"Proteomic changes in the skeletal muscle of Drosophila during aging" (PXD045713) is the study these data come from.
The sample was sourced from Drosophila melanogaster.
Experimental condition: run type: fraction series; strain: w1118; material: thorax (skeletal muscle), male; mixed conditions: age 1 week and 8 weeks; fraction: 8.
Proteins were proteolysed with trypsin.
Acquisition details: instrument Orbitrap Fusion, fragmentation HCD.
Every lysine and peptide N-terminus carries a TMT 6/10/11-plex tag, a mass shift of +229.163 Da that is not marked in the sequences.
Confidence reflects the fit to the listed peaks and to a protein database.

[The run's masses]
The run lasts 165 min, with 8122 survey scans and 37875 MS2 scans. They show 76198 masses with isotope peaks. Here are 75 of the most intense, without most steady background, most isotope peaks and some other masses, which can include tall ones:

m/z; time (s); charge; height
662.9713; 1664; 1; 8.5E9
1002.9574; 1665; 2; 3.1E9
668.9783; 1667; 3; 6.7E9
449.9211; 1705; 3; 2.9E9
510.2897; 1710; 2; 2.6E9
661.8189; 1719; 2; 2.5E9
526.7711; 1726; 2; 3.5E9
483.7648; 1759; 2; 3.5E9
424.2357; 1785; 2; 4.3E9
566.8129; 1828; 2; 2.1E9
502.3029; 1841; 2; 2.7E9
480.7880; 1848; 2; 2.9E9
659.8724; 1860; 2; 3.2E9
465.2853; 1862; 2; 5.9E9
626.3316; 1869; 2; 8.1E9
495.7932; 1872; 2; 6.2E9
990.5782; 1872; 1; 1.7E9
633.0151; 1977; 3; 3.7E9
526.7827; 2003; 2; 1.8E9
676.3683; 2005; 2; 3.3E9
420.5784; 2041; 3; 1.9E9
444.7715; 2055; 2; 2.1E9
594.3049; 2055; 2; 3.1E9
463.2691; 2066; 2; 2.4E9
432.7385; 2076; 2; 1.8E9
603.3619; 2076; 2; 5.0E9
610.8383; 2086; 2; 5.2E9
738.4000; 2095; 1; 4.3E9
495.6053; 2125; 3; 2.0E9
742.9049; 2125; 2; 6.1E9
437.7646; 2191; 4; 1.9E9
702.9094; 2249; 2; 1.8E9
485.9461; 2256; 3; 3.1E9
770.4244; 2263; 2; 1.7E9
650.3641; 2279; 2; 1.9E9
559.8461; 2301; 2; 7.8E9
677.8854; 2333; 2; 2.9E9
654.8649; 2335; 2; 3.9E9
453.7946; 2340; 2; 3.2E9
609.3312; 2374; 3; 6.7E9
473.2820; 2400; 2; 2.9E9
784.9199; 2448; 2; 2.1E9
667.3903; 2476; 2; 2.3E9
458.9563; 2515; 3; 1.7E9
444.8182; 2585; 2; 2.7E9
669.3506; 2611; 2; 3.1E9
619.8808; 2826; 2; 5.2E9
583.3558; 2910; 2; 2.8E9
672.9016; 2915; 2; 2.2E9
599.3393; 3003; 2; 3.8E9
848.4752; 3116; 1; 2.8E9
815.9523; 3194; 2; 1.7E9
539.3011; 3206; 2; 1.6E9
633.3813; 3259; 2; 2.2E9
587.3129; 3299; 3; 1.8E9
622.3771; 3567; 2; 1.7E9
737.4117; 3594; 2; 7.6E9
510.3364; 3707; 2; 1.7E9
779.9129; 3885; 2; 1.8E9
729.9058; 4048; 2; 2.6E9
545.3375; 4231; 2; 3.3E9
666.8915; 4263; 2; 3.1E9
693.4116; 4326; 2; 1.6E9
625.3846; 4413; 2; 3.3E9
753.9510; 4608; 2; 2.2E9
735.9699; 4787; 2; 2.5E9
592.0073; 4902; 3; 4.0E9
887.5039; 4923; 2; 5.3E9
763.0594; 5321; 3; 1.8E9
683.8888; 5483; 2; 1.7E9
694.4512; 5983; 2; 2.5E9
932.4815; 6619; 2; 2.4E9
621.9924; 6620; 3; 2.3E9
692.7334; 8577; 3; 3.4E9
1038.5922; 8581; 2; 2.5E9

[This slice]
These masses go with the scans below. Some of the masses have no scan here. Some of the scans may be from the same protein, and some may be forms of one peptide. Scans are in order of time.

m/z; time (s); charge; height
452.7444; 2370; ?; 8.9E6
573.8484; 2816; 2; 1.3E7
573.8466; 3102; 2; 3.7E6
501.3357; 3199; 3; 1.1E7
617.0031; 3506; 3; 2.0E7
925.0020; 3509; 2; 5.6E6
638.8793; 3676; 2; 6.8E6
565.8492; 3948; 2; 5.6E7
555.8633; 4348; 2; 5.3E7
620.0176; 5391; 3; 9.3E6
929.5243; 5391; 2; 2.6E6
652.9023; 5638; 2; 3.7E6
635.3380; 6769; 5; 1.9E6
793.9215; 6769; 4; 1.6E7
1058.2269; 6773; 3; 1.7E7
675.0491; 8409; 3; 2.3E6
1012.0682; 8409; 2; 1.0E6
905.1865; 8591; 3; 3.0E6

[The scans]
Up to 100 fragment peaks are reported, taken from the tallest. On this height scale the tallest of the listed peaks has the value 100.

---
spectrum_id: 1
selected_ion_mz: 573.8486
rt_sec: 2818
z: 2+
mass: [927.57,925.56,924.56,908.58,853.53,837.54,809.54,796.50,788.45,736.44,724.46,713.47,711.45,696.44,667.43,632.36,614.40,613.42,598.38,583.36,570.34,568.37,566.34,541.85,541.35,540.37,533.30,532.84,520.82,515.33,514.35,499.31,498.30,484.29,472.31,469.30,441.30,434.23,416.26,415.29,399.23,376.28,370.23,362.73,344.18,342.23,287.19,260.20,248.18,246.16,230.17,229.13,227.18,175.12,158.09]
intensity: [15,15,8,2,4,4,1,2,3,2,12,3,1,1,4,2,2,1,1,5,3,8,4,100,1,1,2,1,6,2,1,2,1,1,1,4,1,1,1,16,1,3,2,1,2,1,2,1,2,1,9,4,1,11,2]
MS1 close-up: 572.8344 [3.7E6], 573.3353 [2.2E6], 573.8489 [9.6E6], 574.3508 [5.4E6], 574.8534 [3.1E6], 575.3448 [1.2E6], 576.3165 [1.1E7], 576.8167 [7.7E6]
Fragment assignments:
175.12 y1 +R
246.16 y2 +A
416.26 y4 +GL
515.33 y5 +V
614.40 y6 +V
713.47 y7 +V
287.19 b1 +G
434.23 b2 +M(ox)
533.30 b3 +V
632.36 b4 +V
788.45 b6 +VG
158.09 y1-17
229.13 y2-17
399.23 y4-17
498.30 y5-17
696.44 y7-17
796.50 y8-64
370.23 b2-64
469.30 b3-64
568.37 b4-64
667.43 b5-64
724.46 b6-64
837.54 b7-64
908.58 b8-64
541.85 precursor-64(2+)
230.17 whole tag
Assignment: GM(ox)VVVGLAR (prob. 0.90)

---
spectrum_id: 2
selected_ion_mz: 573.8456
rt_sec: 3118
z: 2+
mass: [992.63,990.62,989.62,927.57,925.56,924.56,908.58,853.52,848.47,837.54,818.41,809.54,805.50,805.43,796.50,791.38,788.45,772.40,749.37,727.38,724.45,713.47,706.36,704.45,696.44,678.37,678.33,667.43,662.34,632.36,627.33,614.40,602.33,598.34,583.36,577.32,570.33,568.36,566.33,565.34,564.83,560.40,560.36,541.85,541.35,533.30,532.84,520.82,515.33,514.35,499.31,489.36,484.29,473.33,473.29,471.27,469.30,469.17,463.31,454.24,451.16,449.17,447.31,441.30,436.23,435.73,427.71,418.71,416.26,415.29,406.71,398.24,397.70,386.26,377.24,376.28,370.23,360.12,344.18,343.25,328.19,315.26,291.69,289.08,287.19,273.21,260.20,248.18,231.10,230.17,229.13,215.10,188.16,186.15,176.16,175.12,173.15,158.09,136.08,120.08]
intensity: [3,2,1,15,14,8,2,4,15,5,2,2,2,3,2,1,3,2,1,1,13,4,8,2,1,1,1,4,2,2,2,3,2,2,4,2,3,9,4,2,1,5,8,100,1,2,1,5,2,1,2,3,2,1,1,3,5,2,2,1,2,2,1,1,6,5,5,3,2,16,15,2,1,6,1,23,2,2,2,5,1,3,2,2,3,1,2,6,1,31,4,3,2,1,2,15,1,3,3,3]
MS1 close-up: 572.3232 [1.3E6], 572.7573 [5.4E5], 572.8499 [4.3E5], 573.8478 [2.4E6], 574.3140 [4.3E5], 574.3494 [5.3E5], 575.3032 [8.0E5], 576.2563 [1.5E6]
Same precursor as scan 1, but 5 min later. Recurring here: that scan's b3, b4, b6, y1, y4, y5, y6 and y7.
Fragment assignments:
175.12 y1 +R
416.26 y4 +GLA
515.33 y5 +V
614.40 y6 +V
713.47 y7 +V
287.19 b1 +G
533.30 b3 +M(ox)V
632.36 b4 +V
788.45 b6 +VG
158.09 y1-17
229.13 y2-17
696.44 y7-17
796.50 y8-64
370.23 b2-64
469.30 b3-64
568.36 b4-64
667.43 b5-64
724.45 b6-64
837.54 b7-64
908.58 b8-64
541.85 precursor-64(2+)
565.34 precursor-17(2+)
230.17 whole tag
Assignment: GM(ox)VVVGLAR (prob. 0.90)

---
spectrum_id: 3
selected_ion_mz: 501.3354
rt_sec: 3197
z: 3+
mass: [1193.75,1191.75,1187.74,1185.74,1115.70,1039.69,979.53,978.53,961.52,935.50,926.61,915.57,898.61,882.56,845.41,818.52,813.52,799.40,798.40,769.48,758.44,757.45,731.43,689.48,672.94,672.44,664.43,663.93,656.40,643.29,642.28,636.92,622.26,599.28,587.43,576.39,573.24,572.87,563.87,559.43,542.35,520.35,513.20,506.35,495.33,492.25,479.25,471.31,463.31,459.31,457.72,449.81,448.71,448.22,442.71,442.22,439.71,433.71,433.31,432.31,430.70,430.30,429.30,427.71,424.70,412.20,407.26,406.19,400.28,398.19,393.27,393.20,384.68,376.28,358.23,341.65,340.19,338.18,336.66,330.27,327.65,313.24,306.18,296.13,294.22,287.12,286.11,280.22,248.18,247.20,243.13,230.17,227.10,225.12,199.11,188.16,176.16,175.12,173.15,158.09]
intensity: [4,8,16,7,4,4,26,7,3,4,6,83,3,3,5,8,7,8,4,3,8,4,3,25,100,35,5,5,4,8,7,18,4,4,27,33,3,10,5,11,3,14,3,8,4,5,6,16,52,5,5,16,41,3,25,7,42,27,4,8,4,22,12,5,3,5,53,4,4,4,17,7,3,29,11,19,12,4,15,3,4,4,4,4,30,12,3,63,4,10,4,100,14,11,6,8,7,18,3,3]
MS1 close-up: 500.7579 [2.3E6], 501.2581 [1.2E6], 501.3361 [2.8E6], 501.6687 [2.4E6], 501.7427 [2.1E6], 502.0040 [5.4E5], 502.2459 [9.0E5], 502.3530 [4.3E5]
Fragment assignments:
376.28 y1 +K
463.31 y2 +S
576.39 y3 +L
689.48 y4 +L
818.52 y5 +E
915.57 y6 +P
587.43 b1 +K
294.22 b1(2+)
813.52 b3 +PE
407.26 b3(2+)
926.61 b4 +L
1039.69 b5 +L
520.35 b5(2+)
563.87 b6(2+) +S
559.43 a1
898.61 a4
495.33 precursor-18(3+)
340.19 int(PEL)
230.17 whole tag
Assignment: KPELLSK (prob. 0.99)

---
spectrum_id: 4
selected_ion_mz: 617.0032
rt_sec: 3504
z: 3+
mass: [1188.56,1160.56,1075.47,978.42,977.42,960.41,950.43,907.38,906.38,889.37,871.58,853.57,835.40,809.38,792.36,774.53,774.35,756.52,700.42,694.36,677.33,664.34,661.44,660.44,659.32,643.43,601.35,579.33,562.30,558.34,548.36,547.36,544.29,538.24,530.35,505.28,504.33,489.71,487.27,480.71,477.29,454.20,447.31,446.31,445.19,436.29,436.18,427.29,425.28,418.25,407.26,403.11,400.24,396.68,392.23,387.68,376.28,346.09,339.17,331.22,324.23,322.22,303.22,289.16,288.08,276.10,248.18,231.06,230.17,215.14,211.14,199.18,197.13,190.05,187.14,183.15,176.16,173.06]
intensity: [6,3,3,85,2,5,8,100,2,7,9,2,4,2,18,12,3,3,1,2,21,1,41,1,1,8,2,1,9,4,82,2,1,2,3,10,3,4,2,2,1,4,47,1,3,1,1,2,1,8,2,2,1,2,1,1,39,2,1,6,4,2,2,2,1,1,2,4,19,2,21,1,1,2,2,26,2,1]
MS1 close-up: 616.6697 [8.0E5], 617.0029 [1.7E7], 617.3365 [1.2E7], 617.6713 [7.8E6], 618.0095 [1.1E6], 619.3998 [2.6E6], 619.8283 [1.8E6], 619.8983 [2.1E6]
Fragment assignments:
376.28 y1 +K
447.31 y2 +A
548.36 y3 +T
661.44 y4 +L
774.53 y5 +L
871.58 y6 +P
436.29 y6(2+)
331.22 b1 +T
418.25 b2 +S
505.28 b3 +S
562.30 b4 +G
677.33 b5 +D
792.36 b6 +D
907.38 b7 +D
978.42 b8 +A
1075.47 b9 +P
1188.56 b10 +L
530.35 y3-18
643.43 y4-18
322.22 y4-18(2+)
756.52 y5-18
853.57 y6-18
427.29 y6-18(2+)
400.24 b2-18
487.27 b3-18
544.29 b4-18
659.32 b5-18
774.35 b6-18
889.37 b7-18
960.41 b8-18
303.22 a1
477.29 a3
950.43 a8
1160.56 a10
173.06 int(GD)
183.15 int(PL-28)
187.14 int(LT-28)
197.13 int(LT-18)
211.14 int(PL)
215.14 int(LT)
231.06 int(DD)
288.08 int(GDD)
324.23 int(PLL)
346.09 int(DDD)
403.11 int(GDDD)
425.28 int(PLLT)
230.17 whole tag
Assignment: TSSGDDDAPLLTAK (prob. 0.99)

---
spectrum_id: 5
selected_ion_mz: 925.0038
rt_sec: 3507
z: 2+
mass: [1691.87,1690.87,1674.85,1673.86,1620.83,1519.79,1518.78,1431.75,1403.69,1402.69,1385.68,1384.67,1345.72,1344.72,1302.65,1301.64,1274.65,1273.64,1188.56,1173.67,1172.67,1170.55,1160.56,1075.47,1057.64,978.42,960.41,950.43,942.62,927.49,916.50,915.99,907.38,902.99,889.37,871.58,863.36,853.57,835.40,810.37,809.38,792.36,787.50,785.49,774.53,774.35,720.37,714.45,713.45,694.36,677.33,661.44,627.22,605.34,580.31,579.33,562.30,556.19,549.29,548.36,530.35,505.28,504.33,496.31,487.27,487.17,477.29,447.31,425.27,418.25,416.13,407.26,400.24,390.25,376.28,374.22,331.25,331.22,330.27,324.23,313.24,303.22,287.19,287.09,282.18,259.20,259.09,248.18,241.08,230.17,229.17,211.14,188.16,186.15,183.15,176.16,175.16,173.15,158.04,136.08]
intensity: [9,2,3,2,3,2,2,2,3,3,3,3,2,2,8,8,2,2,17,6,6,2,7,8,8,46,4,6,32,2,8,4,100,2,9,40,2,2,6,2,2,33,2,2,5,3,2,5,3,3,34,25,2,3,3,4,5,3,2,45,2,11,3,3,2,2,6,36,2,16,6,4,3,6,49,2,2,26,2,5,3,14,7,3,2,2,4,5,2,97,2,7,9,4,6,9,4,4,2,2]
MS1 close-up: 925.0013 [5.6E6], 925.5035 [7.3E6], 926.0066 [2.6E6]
Same neutral mass as scan 4, at another charge and at about the same time. The peaks in common include that scan's b9, b10, y1, y2, y3, y4, y5 and y6.
Fragment assignments:
376.28 y1 +K
447.31 y2 +A
548.36 y3 +T
661.44 y4 +L
774.53 y5 +L
871.58 y6 +P
942.62 y7 +A
1057.64 y8 +D
1172.67 y9 +D
1344.72 y11 +GD
1431.75 y12 +S
1518.78 y13 +S
331.22 b1 +T
418.25 b2 +S
505.28 b3 +S
562.30 b4 +G
677.33 b5 +D
792.36 b6 +D
907.38 b7 +D
978.42 b8 +A
1075.47 b9 +P
1188.56 b10 +L
1301.64 b11 +L
1402.69 b12 +T
530.35 y3-18
853.57 y6-18
400.24 b2-18
487.27 b3-18
774.35 b6-18
889.37 b7-18
960.41 b8-18
1170.55 b10-18
1384.67 b12-18
303.22 a1
390.25 a2
477.29 a3
950.43 a8
1160.56 a10
1273.64 a11
915.99 precursor-18(2+)
183.15 int(PL-28)
211.14 int(PL)
282.18 int(APL)
324.23 int(PLL)
425.27 int(PLLT)
496.31 int(PLLTA)
230.17 whole tag
916.50 precursor-18(2+) iso1
1173.67 y9 iso1
1274.65 a11 iso1
1302.65 b11 iso1
1345.72 y11 iso1
1385.68 b12-18 iso1
1403.69 b12 iso1
1519.79 y13 iso1
Assignment: TSSGDDDAPLLTAK (prob. 0.99)

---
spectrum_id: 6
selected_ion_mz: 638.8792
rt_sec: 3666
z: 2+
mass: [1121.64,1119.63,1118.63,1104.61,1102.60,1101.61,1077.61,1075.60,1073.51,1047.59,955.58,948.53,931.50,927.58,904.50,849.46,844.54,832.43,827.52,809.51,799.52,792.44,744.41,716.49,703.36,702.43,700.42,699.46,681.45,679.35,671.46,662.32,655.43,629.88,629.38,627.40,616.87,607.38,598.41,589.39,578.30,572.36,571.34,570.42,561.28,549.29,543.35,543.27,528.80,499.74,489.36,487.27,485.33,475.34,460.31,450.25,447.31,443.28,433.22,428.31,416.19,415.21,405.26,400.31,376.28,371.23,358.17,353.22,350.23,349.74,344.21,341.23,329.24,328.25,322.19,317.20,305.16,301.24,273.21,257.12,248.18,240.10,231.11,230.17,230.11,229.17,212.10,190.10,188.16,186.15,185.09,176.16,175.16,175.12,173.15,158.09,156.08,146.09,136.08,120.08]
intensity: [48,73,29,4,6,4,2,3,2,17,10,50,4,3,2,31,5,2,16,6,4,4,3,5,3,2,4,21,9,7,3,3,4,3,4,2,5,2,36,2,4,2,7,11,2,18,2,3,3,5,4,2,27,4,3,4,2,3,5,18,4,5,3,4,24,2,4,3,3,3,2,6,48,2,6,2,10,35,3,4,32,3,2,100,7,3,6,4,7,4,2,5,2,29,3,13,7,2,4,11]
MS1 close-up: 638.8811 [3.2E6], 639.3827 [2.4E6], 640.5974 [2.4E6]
Fragment assignments:
175.12 y1 +R
322.19 y2 +F
450.25 y3 +Q
578.30 y4 +Q
679.35 y5 +T
792.44 y6 +L
849.46 y7 +G
948.53 y8 +V
329.24 b1 +V
428.31 b2 +V
485.33 b3 +G
598.41 b4 +L
699.46 b5 +T
827.52 b6 +Q
955.58 b7 +Q
158.09 y1-17
305.16 y2-17
433.22 y3-17
561.28 y4-17
662.32 y5-17
832.43 y7-17
931.50 y8-17
681.45 b5-18
809.51 b6-18
301.24 a1
400.31 a2
570.42 a4
671.46 a5
799.52 a6
927.58 a7
629.88 precursor-18(2+)
212.10 int(TQ-18)
230.11 int(TQ)
257.12 int(QQ)
358.17 int(TQQ)
371.23 int(VGLT)
120.08 Imm-F
230.17 whole tag
Assignment: VVGLTQQFR (prob. 0.90)

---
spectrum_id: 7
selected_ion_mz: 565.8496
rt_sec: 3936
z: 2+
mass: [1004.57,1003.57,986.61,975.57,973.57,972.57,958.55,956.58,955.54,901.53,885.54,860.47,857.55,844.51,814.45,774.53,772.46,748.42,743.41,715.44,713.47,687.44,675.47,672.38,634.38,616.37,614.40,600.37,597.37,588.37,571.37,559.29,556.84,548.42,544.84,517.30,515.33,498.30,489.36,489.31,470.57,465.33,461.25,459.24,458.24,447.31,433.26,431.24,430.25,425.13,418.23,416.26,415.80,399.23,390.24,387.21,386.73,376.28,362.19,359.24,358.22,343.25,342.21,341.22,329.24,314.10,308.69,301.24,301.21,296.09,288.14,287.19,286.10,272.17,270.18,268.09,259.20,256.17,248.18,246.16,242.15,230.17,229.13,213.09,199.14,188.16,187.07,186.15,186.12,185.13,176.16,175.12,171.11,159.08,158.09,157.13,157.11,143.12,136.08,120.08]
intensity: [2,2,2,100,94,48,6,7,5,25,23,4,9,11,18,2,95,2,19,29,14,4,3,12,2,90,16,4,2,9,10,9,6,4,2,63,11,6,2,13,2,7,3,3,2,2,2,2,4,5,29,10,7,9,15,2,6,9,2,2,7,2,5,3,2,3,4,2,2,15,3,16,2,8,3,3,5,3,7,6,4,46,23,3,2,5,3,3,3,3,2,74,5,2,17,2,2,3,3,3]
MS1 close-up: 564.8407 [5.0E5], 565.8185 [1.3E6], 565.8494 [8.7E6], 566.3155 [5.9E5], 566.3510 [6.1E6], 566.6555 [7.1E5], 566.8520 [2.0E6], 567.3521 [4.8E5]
Against scan 2, the neutral mass is about 15.99 Da lighter. Recurring here: scan 2's b1, y1, y4, y5, y6 and y7. Shifted by that mass: scan 2's b3 to 517.30, b4 to 616.37, b6 to 772.46.
Fragment assignments:
175.12 y1 +R
246.16 y2 +A
359.24 y3 +L
416.26 y4 +G
515.33 y5 +V
614.40 y6 +V
713.47 y7 +V
844.51 y8 +M
287.19 b1 +G
418.23 b2 +M
517.30 b3 +V
616.37 b4 +V
715.44 b5 +V
772.46 b6 +G
885.54 b7 +L
956.58 b8 +A
157.11 y1-18
158.09 y1-17
229.13 y2-17
342.21 y3-17
399.23 y4-17
498.30 y5-17
597.37 y6-17
259.20 a1
390.24 a2
489.31 a3
588.37 a4
687.44 a5
857.55 a7
556.84 precursor-18(2+)
143.12 int(GL-28)
157.13 int(LA-28)
171.11 int(GL)
185.13 int(LA)
199.14 int(VV)
242.15 int(GLA)
256.17 int(VVG)
270.18 int(VGL)
341.22 int(VGLA)
230.17 whole tag
Assignment: GMVVVGLAR (prob. 0.99)

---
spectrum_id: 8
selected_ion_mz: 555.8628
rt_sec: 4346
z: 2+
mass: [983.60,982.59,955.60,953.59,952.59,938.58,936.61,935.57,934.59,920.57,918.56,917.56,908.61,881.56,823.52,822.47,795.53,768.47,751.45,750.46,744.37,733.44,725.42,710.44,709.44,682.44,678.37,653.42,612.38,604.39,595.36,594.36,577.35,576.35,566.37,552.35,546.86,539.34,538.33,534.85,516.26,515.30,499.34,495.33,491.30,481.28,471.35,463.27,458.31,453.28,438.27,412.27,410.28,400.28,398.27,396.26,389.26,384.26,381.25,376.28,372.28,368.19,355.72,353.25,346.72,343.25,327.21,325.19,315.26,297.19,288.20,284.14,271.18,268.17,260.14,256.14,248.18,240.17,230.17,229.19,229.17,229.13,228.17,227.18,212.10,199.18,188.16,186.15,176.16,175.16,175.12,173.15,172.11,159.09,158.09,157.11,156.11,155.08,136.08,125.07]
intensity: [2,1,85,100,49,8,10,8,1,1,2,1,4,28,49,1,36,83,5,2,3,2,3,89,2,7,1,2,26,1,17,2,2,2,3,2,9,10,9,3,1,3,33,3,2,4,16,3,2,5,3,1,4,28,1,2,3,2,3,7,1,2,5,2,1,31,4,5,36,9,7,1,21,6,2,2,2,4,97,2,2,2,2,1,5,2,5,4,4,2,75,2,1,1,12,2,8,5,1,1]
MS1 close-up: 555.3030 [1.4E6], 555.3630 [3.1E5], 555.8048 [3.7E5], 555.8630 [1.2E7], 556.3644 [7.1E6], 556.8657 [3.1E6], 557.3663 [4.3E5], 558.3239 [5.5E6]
Fragment assignments:
175.12 y1 +R
288.20 y2 +L
458.31 y4 +GI
612.38 y6 +GP
768.47 y8 +GV
343.25 b1 +I
400.28 b2 +G
499.34 b3 +V
653.42 b5 +GP
710.44 b6 +G
823.52 b7 +I
936.61 b8 +L
157.11 y1-18
158.09 y1-17
271.18 y2-17
384.26 y3-17
538.33 y5-17
595.36 y6-17
751.45 y8-17
315.26 a1
372.28 a2
471.35 a3
682.44 a6
795.53 a7
908.61 a8
546.86 precursor-18(2+)
155.08 int(GP)
199.18 int(IL-28)
212.10 int(GPG)
227.18 int(IL)
268.17 int(PGI)
325.19 int(GPGI)
381.25 int(PGIL)
230.17 whole tag
Assignment: IGVGPGILR (prob. 0.99)

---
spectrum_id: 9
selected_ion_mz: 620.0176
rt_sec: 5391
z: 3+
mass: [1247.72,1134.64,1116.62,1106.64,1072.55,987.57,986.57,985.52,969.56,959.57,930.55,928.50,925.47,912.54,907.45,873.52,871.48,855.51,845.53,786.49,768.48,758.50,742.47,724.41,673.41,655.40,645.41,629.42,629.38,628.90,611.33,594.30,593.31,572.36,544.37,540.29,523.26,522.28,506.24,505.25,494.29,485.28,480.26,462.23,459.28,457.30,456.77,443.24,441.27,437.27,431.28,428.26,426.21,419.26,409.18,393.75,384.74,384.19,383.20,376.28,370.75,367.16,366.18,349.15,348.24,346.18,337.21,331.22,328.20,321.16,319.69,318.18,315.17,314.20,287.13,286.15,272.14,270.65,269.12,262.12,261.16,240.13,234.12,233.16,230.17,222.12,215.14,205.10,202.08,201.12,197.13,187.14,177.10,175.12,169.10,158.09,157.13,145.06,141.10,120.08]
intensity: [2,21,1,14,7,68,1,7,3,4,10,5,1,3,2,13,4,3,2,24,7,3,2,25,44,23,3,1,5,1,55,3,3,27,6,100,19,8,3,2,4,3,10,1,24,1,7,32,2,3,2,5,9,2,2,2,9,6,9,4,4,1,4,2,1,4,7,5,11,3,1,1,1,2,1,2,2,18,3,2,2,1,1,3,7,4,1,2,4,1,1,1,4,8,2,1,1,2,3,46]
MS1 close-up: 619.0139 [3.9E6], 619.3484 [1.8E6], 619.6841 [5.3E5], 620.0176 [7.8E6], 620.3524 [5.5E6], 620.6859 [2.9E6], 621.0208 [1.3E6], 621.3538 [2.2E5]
Fragment assignments:
175.12 y1 +R
346.18 y3 +GN
443.24 y4 +P
222.12 y4(2+)
540.29 y5 +P
270.65 y5(2+)
611.33 y6 +A
724.41 y7 +L
871.48 y8 +F
928.50 y9 +G
985.52 y10 +G
1072.55 y11 +S
331.22 b1 +T
459.28 b2 +Q
572.36 b3 +L
673.41 b4 +T
786.49 b5 +L
873.52 b6 +S
930.55 b7 +G
987.57 b8 +G
1134.64 b9 +F
1247.72 b10 +L
158.09 y1-17
272.14 y2-17
426.21 y4-17
523.26 y5-17
594.30 y6-17
441.27 b2-18
655.40 b4-18
768.48 b5-18
855.51 b6-18
912.54 b7-18
969.56 b8-18
1116.62 b9-18
431.28 a2
544.37 a3
645.41 a4
758.50 a5
845.53 a6
959.57 a8
1106.64 a9
141.10 int(AP-28)
145.06 int(SG)
169.10 int(AP)
177.10 int(GF-28)
187.14 int(LT-28)
197.13 int(LT-18)
201.12 int(LS)
202.08 int(SGG)
205.10 int(GF)
215.14 int(LT)
233.16 int(FL-28)
261.16 int(FL)
262.12 int(GGF)
269.12 int(PGN)
315.17 int(LSGG)
318.18 int(GFL)
349.15 int(SGGF)
366.18 int(PPGN)
120.08 Imm-F
230.17 whole tag
Assignment: TQLTLSGGFLAPPGNR (prob. 0.99)

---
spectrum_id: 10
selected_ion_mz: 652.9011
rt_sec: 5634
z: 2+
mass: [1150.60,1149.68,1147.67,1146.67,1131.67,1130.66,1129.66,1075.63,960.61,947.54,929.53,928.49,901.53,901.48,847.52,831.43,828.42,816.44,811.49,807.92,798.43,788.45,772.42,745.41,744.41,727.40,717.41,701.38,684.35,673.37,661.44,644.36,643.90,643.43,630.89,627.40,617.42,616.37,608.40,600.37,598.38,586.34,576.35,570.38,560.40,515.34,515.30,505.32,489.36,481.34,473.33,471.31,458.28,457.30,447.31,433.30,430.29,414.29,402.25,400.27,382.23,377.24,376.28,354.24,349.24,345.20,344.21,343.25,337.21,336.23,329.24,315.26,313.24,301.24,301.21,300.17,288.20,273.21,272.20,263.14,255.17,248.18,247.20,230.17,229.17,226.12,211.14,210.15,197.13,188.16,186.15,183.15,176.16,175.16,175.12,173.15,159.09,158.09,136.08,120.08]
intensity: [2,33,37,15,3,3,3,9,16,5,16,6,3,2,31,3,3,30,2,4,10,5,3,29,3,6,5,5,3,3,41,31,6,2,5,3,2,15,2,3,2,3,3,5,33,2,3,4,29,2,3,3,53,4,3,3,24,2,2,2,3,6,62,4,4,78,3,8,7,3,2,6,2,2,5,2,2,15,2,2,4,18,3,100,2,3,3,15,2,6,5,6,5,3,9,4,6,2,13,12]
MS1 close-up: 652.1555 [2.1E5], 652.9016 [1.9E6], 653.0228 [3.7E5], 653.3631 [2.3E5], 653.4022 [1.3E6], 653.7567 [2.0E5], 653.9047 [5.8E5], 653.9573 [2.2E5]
Fragment assignments:
376.28 y1 +K
489.36 y2 +L
560.40 y3 +A
661.44 y4 +T
847.52 y5 +W
960.61 y6 +L
345.20 b1 +D
458.28 b2 +L
644.36 b3 +W
745.41 b4 +T
816.44 b5 +A
929.53 b6 +L
643.43 y4-18
727.40 b4-18
798.43 b5-18
430.29 a2
616.37 a3
717.41 a4
788.45 a5
901.53 a6
643.90 precursor-18(2+)
300.17 int(LW)
159.09 Imm-W
230.17 whole tag
Assignment: DLWTALK (prob. 0.99)

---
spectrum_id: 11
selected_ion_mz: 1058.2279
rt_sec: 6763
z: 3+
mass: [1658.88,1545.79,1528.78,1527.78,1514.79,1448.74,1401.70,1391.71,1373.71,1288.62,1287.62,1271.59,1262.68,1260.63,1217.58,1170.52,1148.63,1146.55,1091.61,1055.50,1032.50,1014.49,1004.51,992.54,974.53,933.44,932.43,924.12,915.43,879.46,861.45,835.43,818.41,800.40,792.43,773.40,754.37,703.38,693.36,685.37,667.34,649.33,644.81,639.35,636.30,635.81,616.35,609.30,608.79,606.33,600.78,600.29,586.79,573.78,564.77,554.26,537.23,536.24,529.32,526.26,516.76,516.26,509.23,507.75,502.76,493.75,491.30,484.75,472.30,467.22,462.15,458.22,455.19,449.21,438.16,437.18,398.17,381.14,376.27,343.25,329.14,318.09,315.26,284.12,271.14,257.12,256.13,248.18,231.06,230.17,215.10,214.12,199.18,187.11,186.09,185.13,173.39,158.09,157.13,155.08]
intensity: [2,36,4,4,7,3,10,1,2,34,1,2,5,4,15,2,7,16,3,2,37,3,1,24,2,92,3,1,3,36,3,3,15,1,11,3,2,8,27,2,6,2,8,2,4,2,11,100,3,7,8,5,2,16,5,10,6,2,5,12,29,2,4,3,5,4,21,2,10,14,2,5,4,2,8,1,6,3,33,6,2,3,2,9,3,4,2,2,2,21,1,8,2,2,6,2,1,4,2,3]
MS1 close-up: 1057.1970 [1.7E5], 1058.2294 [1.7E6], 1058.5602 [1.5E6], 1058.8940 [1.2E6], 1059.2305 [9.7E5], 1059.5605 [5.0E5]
Fragment assignments:
376.27 y1 +K
491.30 y2 +D
606.33 y3 +D
693.36 y4 +S
792.43 y5 +V
879.46 y6 +S
992.54 y7 +I
1091.61 y8 +V
1148.63 y9 +G
1262.68 y10 +N
1391.71 y11 +E
1448.74 y12 +G
1545.79 y13 +P
773.40 y13(2+)
1658.88 y14 +I
343.25 b1 +L
472.30 b2 +E
529.32 b3 +G
616.35 b4 +S
703.38 b5 +S
818.41 b6 +D
933.44 b7 +D
1032.50 b8 +V
1146.55 b9 +N
1217.58 b10 +A
1288.62 b11 +A
1401.70 b12 +I
1514.79 b13 +L
861.45 y6-18
974.53 y7-18
1373.71 y11-18
1527.78 y13-18
1528.78 y13-17
685.37 b5-18
800.40 b6-18
915.43 b7-18
1014.49 b8-18
1271.59 b11-17
315.26 a1
1004.51 a8
1260.63 a11
155.08 int(PG)
157.13 int(AI-28)
158.09 int(NA-28)
185.13 int(AI)
186.09 int(NA)
187.11 int(SV)
214.12 int(VN)
215.10 int(DV)
231.06 int(DD)
257.12 int(NAA)
271.14 int(NGV)
284.12 int(PGE)
318.09 int(SDD)
329.14 int(DVN)
398.17 int(PGEN)
455.19 int(PGENG)
554.26 int(PGENGV)
230.17 whole tag
Assignment: LEGSSDDVNAAILIPGENGVISVSDDK (prob. 0.99)

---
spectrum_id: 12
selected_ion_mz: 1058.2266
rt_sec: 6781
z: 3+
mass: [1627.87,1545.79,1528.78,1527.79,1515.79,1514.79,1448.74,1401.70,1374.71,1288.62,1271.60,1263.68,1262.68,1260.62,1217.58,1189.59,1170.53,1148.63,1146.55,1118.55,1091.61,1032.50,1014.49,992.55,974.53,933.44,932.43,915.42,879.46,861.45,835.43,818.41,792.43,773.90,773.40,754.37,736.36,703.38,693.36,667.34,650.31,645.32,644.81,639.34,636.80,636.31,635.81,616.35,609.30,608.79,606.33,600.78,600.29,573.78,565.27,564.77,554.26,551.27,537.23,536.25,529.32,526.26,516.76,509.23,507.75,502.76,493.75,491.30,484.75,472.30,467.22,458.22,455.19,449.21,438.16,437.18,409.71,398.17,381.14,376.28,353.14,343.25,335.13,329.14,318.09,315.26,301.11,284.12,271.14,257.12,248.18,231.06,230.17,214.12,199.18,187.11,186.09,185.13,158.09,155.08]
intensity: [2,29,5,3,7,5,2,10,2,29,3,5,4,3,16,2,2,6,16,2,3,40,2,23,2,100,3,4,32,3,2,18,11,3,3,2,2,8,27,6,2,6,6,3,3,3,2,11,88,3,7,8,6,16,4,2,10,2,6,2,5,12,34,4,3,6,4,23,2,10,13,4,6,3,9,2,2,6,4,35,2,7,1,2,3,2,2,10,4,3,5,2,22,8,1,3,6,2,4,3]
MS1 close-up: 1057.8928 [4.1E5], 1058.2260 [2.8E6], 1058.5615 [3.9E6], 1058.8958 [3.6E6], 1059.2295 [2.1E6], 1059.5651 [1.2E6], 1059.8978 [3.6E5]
Same precursor as scan 11 and at about the same time. Recurring here: scan 11's y6, y7, y8, y9, y10, y12, y13 and y13(2+).
Fragment assignments:
376.28 y1 +K
491.30 y2 +D
606.33 y3 +D
693.36 y4 +S
792.43 y5 +V
879.46 y6 +S
992.55 y7 +I
1091.61 y8 +V
1148.63 y9 +G
1262.68 y10 +N
1448.74 y12 +GE
1545.79 y13 +P
773.40 y13(2+)
343.25 b1 +L
472.30 b2 +E
529.32 b3 +G
616.35 b4 +S
703.38 b5 +S
818.41 b6 +D
933.44 b7 +D
1032.50 b8 +V
1146.55 b9 +N
1217.58 b10 +A
1288.62 b11 +A
1401.70 b12 +I
1514.79 b13 +L
1627.87 b14 +I
861.45 y6-18
974.53 y7-18
1527.79 y13-18
1528.78 y13-17
915.42 b7-18
1014.49 b8-18
1271.60 b11-17
315.26 a1
1118.55 a9
1189.59 a10
1260.62 a11
155.08 int(PG)
158.09 int(NA-28)
185.13 int(AI)
186.09 int(NA)
187.11 int(SV)
214.12 int(VN)
231.06 int(DD)
257.12 int(NAA)
271.14 int(NGV)
284.12 int(PGE)
301.11 int(GEN)
318.09 int(SDD)
329.14 int(DVN)
398.17 int(PGEN)
455.19 int(PGENG)
554.26 int(PGENGV)
230.17 whole tag
773.90 y13(2+) iso1
1263.68 y10 iso1
1515.79 b13 iso1
Assignment: LEGSSDDVNAAILIPGENGVISVSDDK (prob. 0.99)

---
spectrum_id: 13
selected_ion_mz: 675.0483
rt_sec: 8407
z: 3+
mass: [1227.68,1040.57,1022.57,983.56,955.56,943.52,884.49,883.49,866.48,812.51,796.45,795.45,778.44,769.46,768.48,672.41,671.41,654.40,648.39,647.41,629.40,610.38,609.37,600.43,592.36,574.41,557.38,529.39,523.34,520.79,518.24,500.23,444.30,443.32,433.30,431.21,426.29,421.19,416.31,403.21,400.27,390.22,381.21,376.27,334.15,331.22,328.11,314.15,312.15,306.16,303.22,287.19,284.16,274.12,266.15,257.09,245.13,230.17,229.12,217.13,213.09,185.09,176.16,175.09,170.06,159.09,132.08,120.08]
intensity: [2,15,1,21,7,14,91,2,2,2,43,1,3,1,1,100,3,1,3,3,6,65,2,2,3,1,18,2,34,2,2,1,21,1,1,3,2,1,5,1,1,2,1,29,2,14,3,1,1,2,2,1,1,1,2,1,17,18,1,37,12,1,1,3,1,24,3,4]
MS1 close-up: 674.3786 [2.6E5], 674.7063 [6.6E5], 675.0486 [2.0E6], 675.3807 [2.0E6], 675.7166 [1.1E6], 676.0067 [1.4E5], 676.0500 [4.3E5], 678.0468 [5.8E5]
Fragment assignments:
376.27 y1 +K
523.34 y2 +F
610.38 y3 +S
796.45 y4 +W
943.52 y5 +F
1040.57 y6 +P
520.79 y6(2+)
331.22 b1 +T
444.30 b2 +I
557.38 b3 +L
672.41 b4 +D
769.46 b5 +P
884.49 b6 +D
983.56 b7 +V
1227.68 b9 +PF
592.36 y3-18
778.44 y4-18
390.22 y4-17(2+)
1022.57 y6-18
426.29 b2-18
654.40 b4-18
866.48 b6-18
303.22 a1
416.31 a2
529.39 a3
955.56 a7
185.09 int(DP-28)
213.09 int(DP)
217.13 int(PF-28)
229.12 int(LD)
245.13 int(PF)
274.12 int(WS)
306.16 int(FW-28)
312.15 int(PDV)
328.11 int(DPD)
334.15 int(FW)
421.19 int(FWS)
431.21 int(PFW)
518.24 int(PFWS)
120.08 Imm-F
159.09 Imm-W
230.17 whole tag
Assignment: TILDPDVPFWSFK (prob. 0.99)

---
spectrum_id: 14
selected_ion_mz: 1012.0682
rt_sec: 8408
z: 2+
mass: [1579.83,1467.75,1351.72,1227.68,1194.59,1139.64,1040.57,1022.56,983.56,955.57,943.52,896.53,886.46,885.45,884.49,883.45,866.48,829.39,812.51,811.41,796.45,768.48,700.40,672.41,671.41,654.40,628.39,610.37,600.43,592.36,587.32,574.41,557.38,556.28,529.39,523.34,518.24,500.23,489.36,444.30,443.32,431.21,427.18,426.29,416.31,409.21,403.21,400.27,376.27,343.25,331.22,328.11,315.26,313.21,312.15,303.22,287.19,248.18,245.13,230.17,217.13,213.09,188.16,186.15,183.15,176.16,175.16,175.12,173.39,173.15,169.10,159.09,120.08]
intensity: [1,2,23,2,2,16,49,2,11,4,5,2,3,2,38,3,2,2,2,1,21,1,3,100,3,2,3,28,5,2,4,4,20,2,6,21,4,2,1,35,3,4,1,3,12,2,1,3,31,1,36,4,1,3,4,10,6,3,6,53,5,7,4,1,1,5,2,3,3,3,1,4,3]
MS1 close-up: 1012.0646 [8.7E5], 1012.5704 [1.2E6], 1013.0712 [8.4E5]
The same neutral mass as scan 13, at another charge and at about the same time. The peaks in common include that scan's b7, b9, y1, y2, y3, y4, y5 and y6.
Fragment assignments:
376.27 y1 +K
523.34 y2 +F
610.37 y3 +S
796.45 y4 +W
943.52 y5 +F
1040.57 y6 +P
1139.64 y7 +V
1351.72 y9 +PD
1579.83 y11 +LD
331.22 b1 +T
444.30 b2 +I
557.38 b3 +L
672.41 b4 +D
884.49 b6 +PD
983.56 b7 +V
1227.68 b9 +PF
592.36 y3-18
1022.56 y6-18
426.29 b2-18
654.40 b4-18
866.48 b6-18
303.22 a1
416.31 a2
529.39 a3
955.57 a7
213.09 int(DP)
217.13 int(PF-28)
245.13 int(PF)
312.15 int(PDV)
328.11 int(DPD)
409.21 int(PDVP)
427.18 int(DPDV)
431.21 int(PFW)
518.24 int(PFWS)
556.28 int(PDVPF)
120.08 Imm-F
159.09 Imm-W
230.17 whole tag
Assignment: TILDPDVPFWSFK (prob. 0.99)

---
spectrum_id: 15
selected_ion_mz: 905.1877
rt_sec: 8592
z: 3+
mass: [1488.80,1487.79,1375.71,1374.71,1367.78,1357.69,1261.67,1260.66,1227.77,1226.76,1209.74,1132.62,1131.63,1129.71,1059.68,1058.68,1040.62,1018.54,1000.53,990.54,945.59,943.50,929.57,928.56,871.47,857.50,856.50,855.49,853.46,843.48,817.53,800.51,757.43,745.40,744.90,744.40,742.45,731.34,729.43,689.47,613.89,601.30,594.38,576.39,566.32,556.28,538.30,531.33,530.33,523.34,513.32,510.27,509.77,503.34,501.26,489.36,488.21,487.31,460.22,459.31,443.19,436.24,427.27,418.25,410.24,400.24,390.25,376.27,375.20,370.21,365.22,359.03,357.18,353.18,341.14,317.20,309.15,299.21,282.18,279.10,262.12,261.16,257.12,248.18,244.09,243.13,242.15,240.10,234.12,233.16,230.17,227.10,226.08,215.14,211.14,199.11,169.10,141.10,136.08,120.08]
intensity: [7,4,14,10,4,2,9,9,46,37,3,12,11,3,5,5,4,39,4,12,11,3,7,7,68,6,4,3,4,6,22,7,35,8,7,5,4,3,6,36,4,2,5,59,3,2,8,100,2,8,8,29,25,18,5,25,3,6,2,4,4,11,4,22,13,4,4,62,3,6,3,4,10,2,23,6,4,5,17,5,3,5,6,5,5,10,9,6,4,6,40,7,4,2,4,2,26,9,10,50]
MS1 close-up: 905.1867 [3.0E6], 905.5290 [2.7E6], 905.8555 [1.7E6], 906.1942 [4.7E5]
Fragment assignments:
376.27 y1 +K
489.36 y2 +L
576.39 y3 +S
689.47 y4 +L
817.53 y5 +Q
945.59 y6 +Q
1058.68 y7 +L
1129.71 y8 +A
1226.76 y9 +P
613.89 y9(2+)
317.20 b1 +S
418.25 b2 +T
531.33 b3 +L
757.43 b5 +PE
871.47 b6 +N
1018.54 b7 +F
1131.63 b8 +L
1260.66 b9 +E
1374.71 b10 +N
1487.79 b11 +L
800.51 y5-17
928.56 y6-17
1209.74 y9-17
400.24 b2-18
513.32 b3-18
853.46 b6-18
1000.53 b7-18
1357.69 b10-17
390.25 a2
503.34 a3
729.43 a5
843.48 a6
990.54 a7
141.10 int(PA-28)
169.10 int(PA)
199.11 int(PE-28)
211.14 int(LP)
215.14 int(TL)
226.08 int(EN-18)
227.10 int(PE)
233.16 int(FL-28)
234.12 int(NF-28)
242.15 int(LQ)
243.13 int(LE)
244.09 int(EN)
257.12 int(QQ)
261.16 int(FL)
262.12 int(NF)
282.18 int(LPA)
341.14 int(PEN)
357.18 int(LEN)
370.21 int(LQQ)
375.20 int(NFL)
410.24 int(PALQ)
488.21 int(PENF)
538.30 int(PALQQ)
601.30 int(PENFL)
120.08 Imm-F
230.17 whole tag
929.57 y6-17 iso1
1059.68 y7 iso1
1132.62 b8 iso1
1227.77 y9 iso1
1261.67 b9 iso1
1375.71 b10 iso1
Assignment: STLPENFLENLPALQQLSLK (prob. 0.99)

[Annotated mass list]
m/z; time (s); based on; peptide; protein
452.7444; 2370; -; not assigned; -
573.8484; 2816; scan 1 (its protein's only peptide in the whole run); GM(ox)VVVGLAR; rdhB (rests on one peptide)
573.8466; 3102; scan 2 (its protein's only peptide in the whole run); GM(ox)VVVGLAR; rdhB (rests on one peptide)
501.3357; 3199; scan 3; KPELLSK; Wdfy2
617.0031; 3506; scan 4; TSSGDDDAPLLTAK; GH28815p (Q6NL44)
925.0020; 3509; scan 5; TSSGDDDAPLLTAK; GH28815p (Q6NL44)
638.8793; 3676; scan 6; VVGLTQQFR; GH28815p (Q6NL44)
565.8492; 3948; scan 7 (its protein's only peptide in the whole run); GMVVVGLAR; rdhB (rests on one peptide)
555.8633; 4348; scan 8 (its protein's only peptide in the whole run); IGVGPGILR; l(2)37Bb (rests on one peptide)
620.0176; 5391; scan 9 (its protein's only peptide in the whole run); TQLTLSGGFLAPPGNR; dnc (rests on one peptide)
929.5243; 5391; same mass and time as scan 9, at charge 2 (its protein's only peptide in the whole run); TQLTLSGGFLAPPGNR; dnc (rests on one peptide)
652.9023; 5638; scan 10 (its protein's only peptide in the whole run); DLWTALK; NADPH-dependent diflavin oxidoreductase 1 (D0IQG3) (rests on one peptide)
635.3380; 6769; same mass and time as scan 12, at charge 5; LEGSSDDVNAAILIPGENGVISVSDDK; Wdfy2
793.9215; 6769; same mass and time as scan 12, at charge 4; LEGSSDDVNAAILIPGENGVISVSDDK; Wdfy2
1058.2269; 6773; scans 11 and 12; LEGSSDDVNAAILIPGENGVISVSDDK; Wdfy2
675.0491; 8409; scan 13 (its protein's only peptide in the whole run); TILDPDVPFWSFK; Anoctamin (D3PFF9) (rests on one peptide)
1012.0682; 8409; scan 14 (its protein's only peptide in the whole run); TILDPDVPFWSFK; Anoctamin (D3PFF9) (rests on one peptide)
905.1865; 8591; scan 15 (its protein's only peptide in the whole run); STLPENFLENLPALQQLSLK; GH08155p (Q7KT58) (rests on one peptide)

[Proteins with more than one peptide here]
- Scans 3, 11 and 12: 2 peptides of LD41958p (Wdfy2, Q9VKW1). These scans cover residues 21-54 of its 408 residues.
- Scans 4, 5 and 6: 2 peptides of GH28815p (CG18238, Q6NL44). These scans cover residues 51-59 and 328-341 of its 478 residues.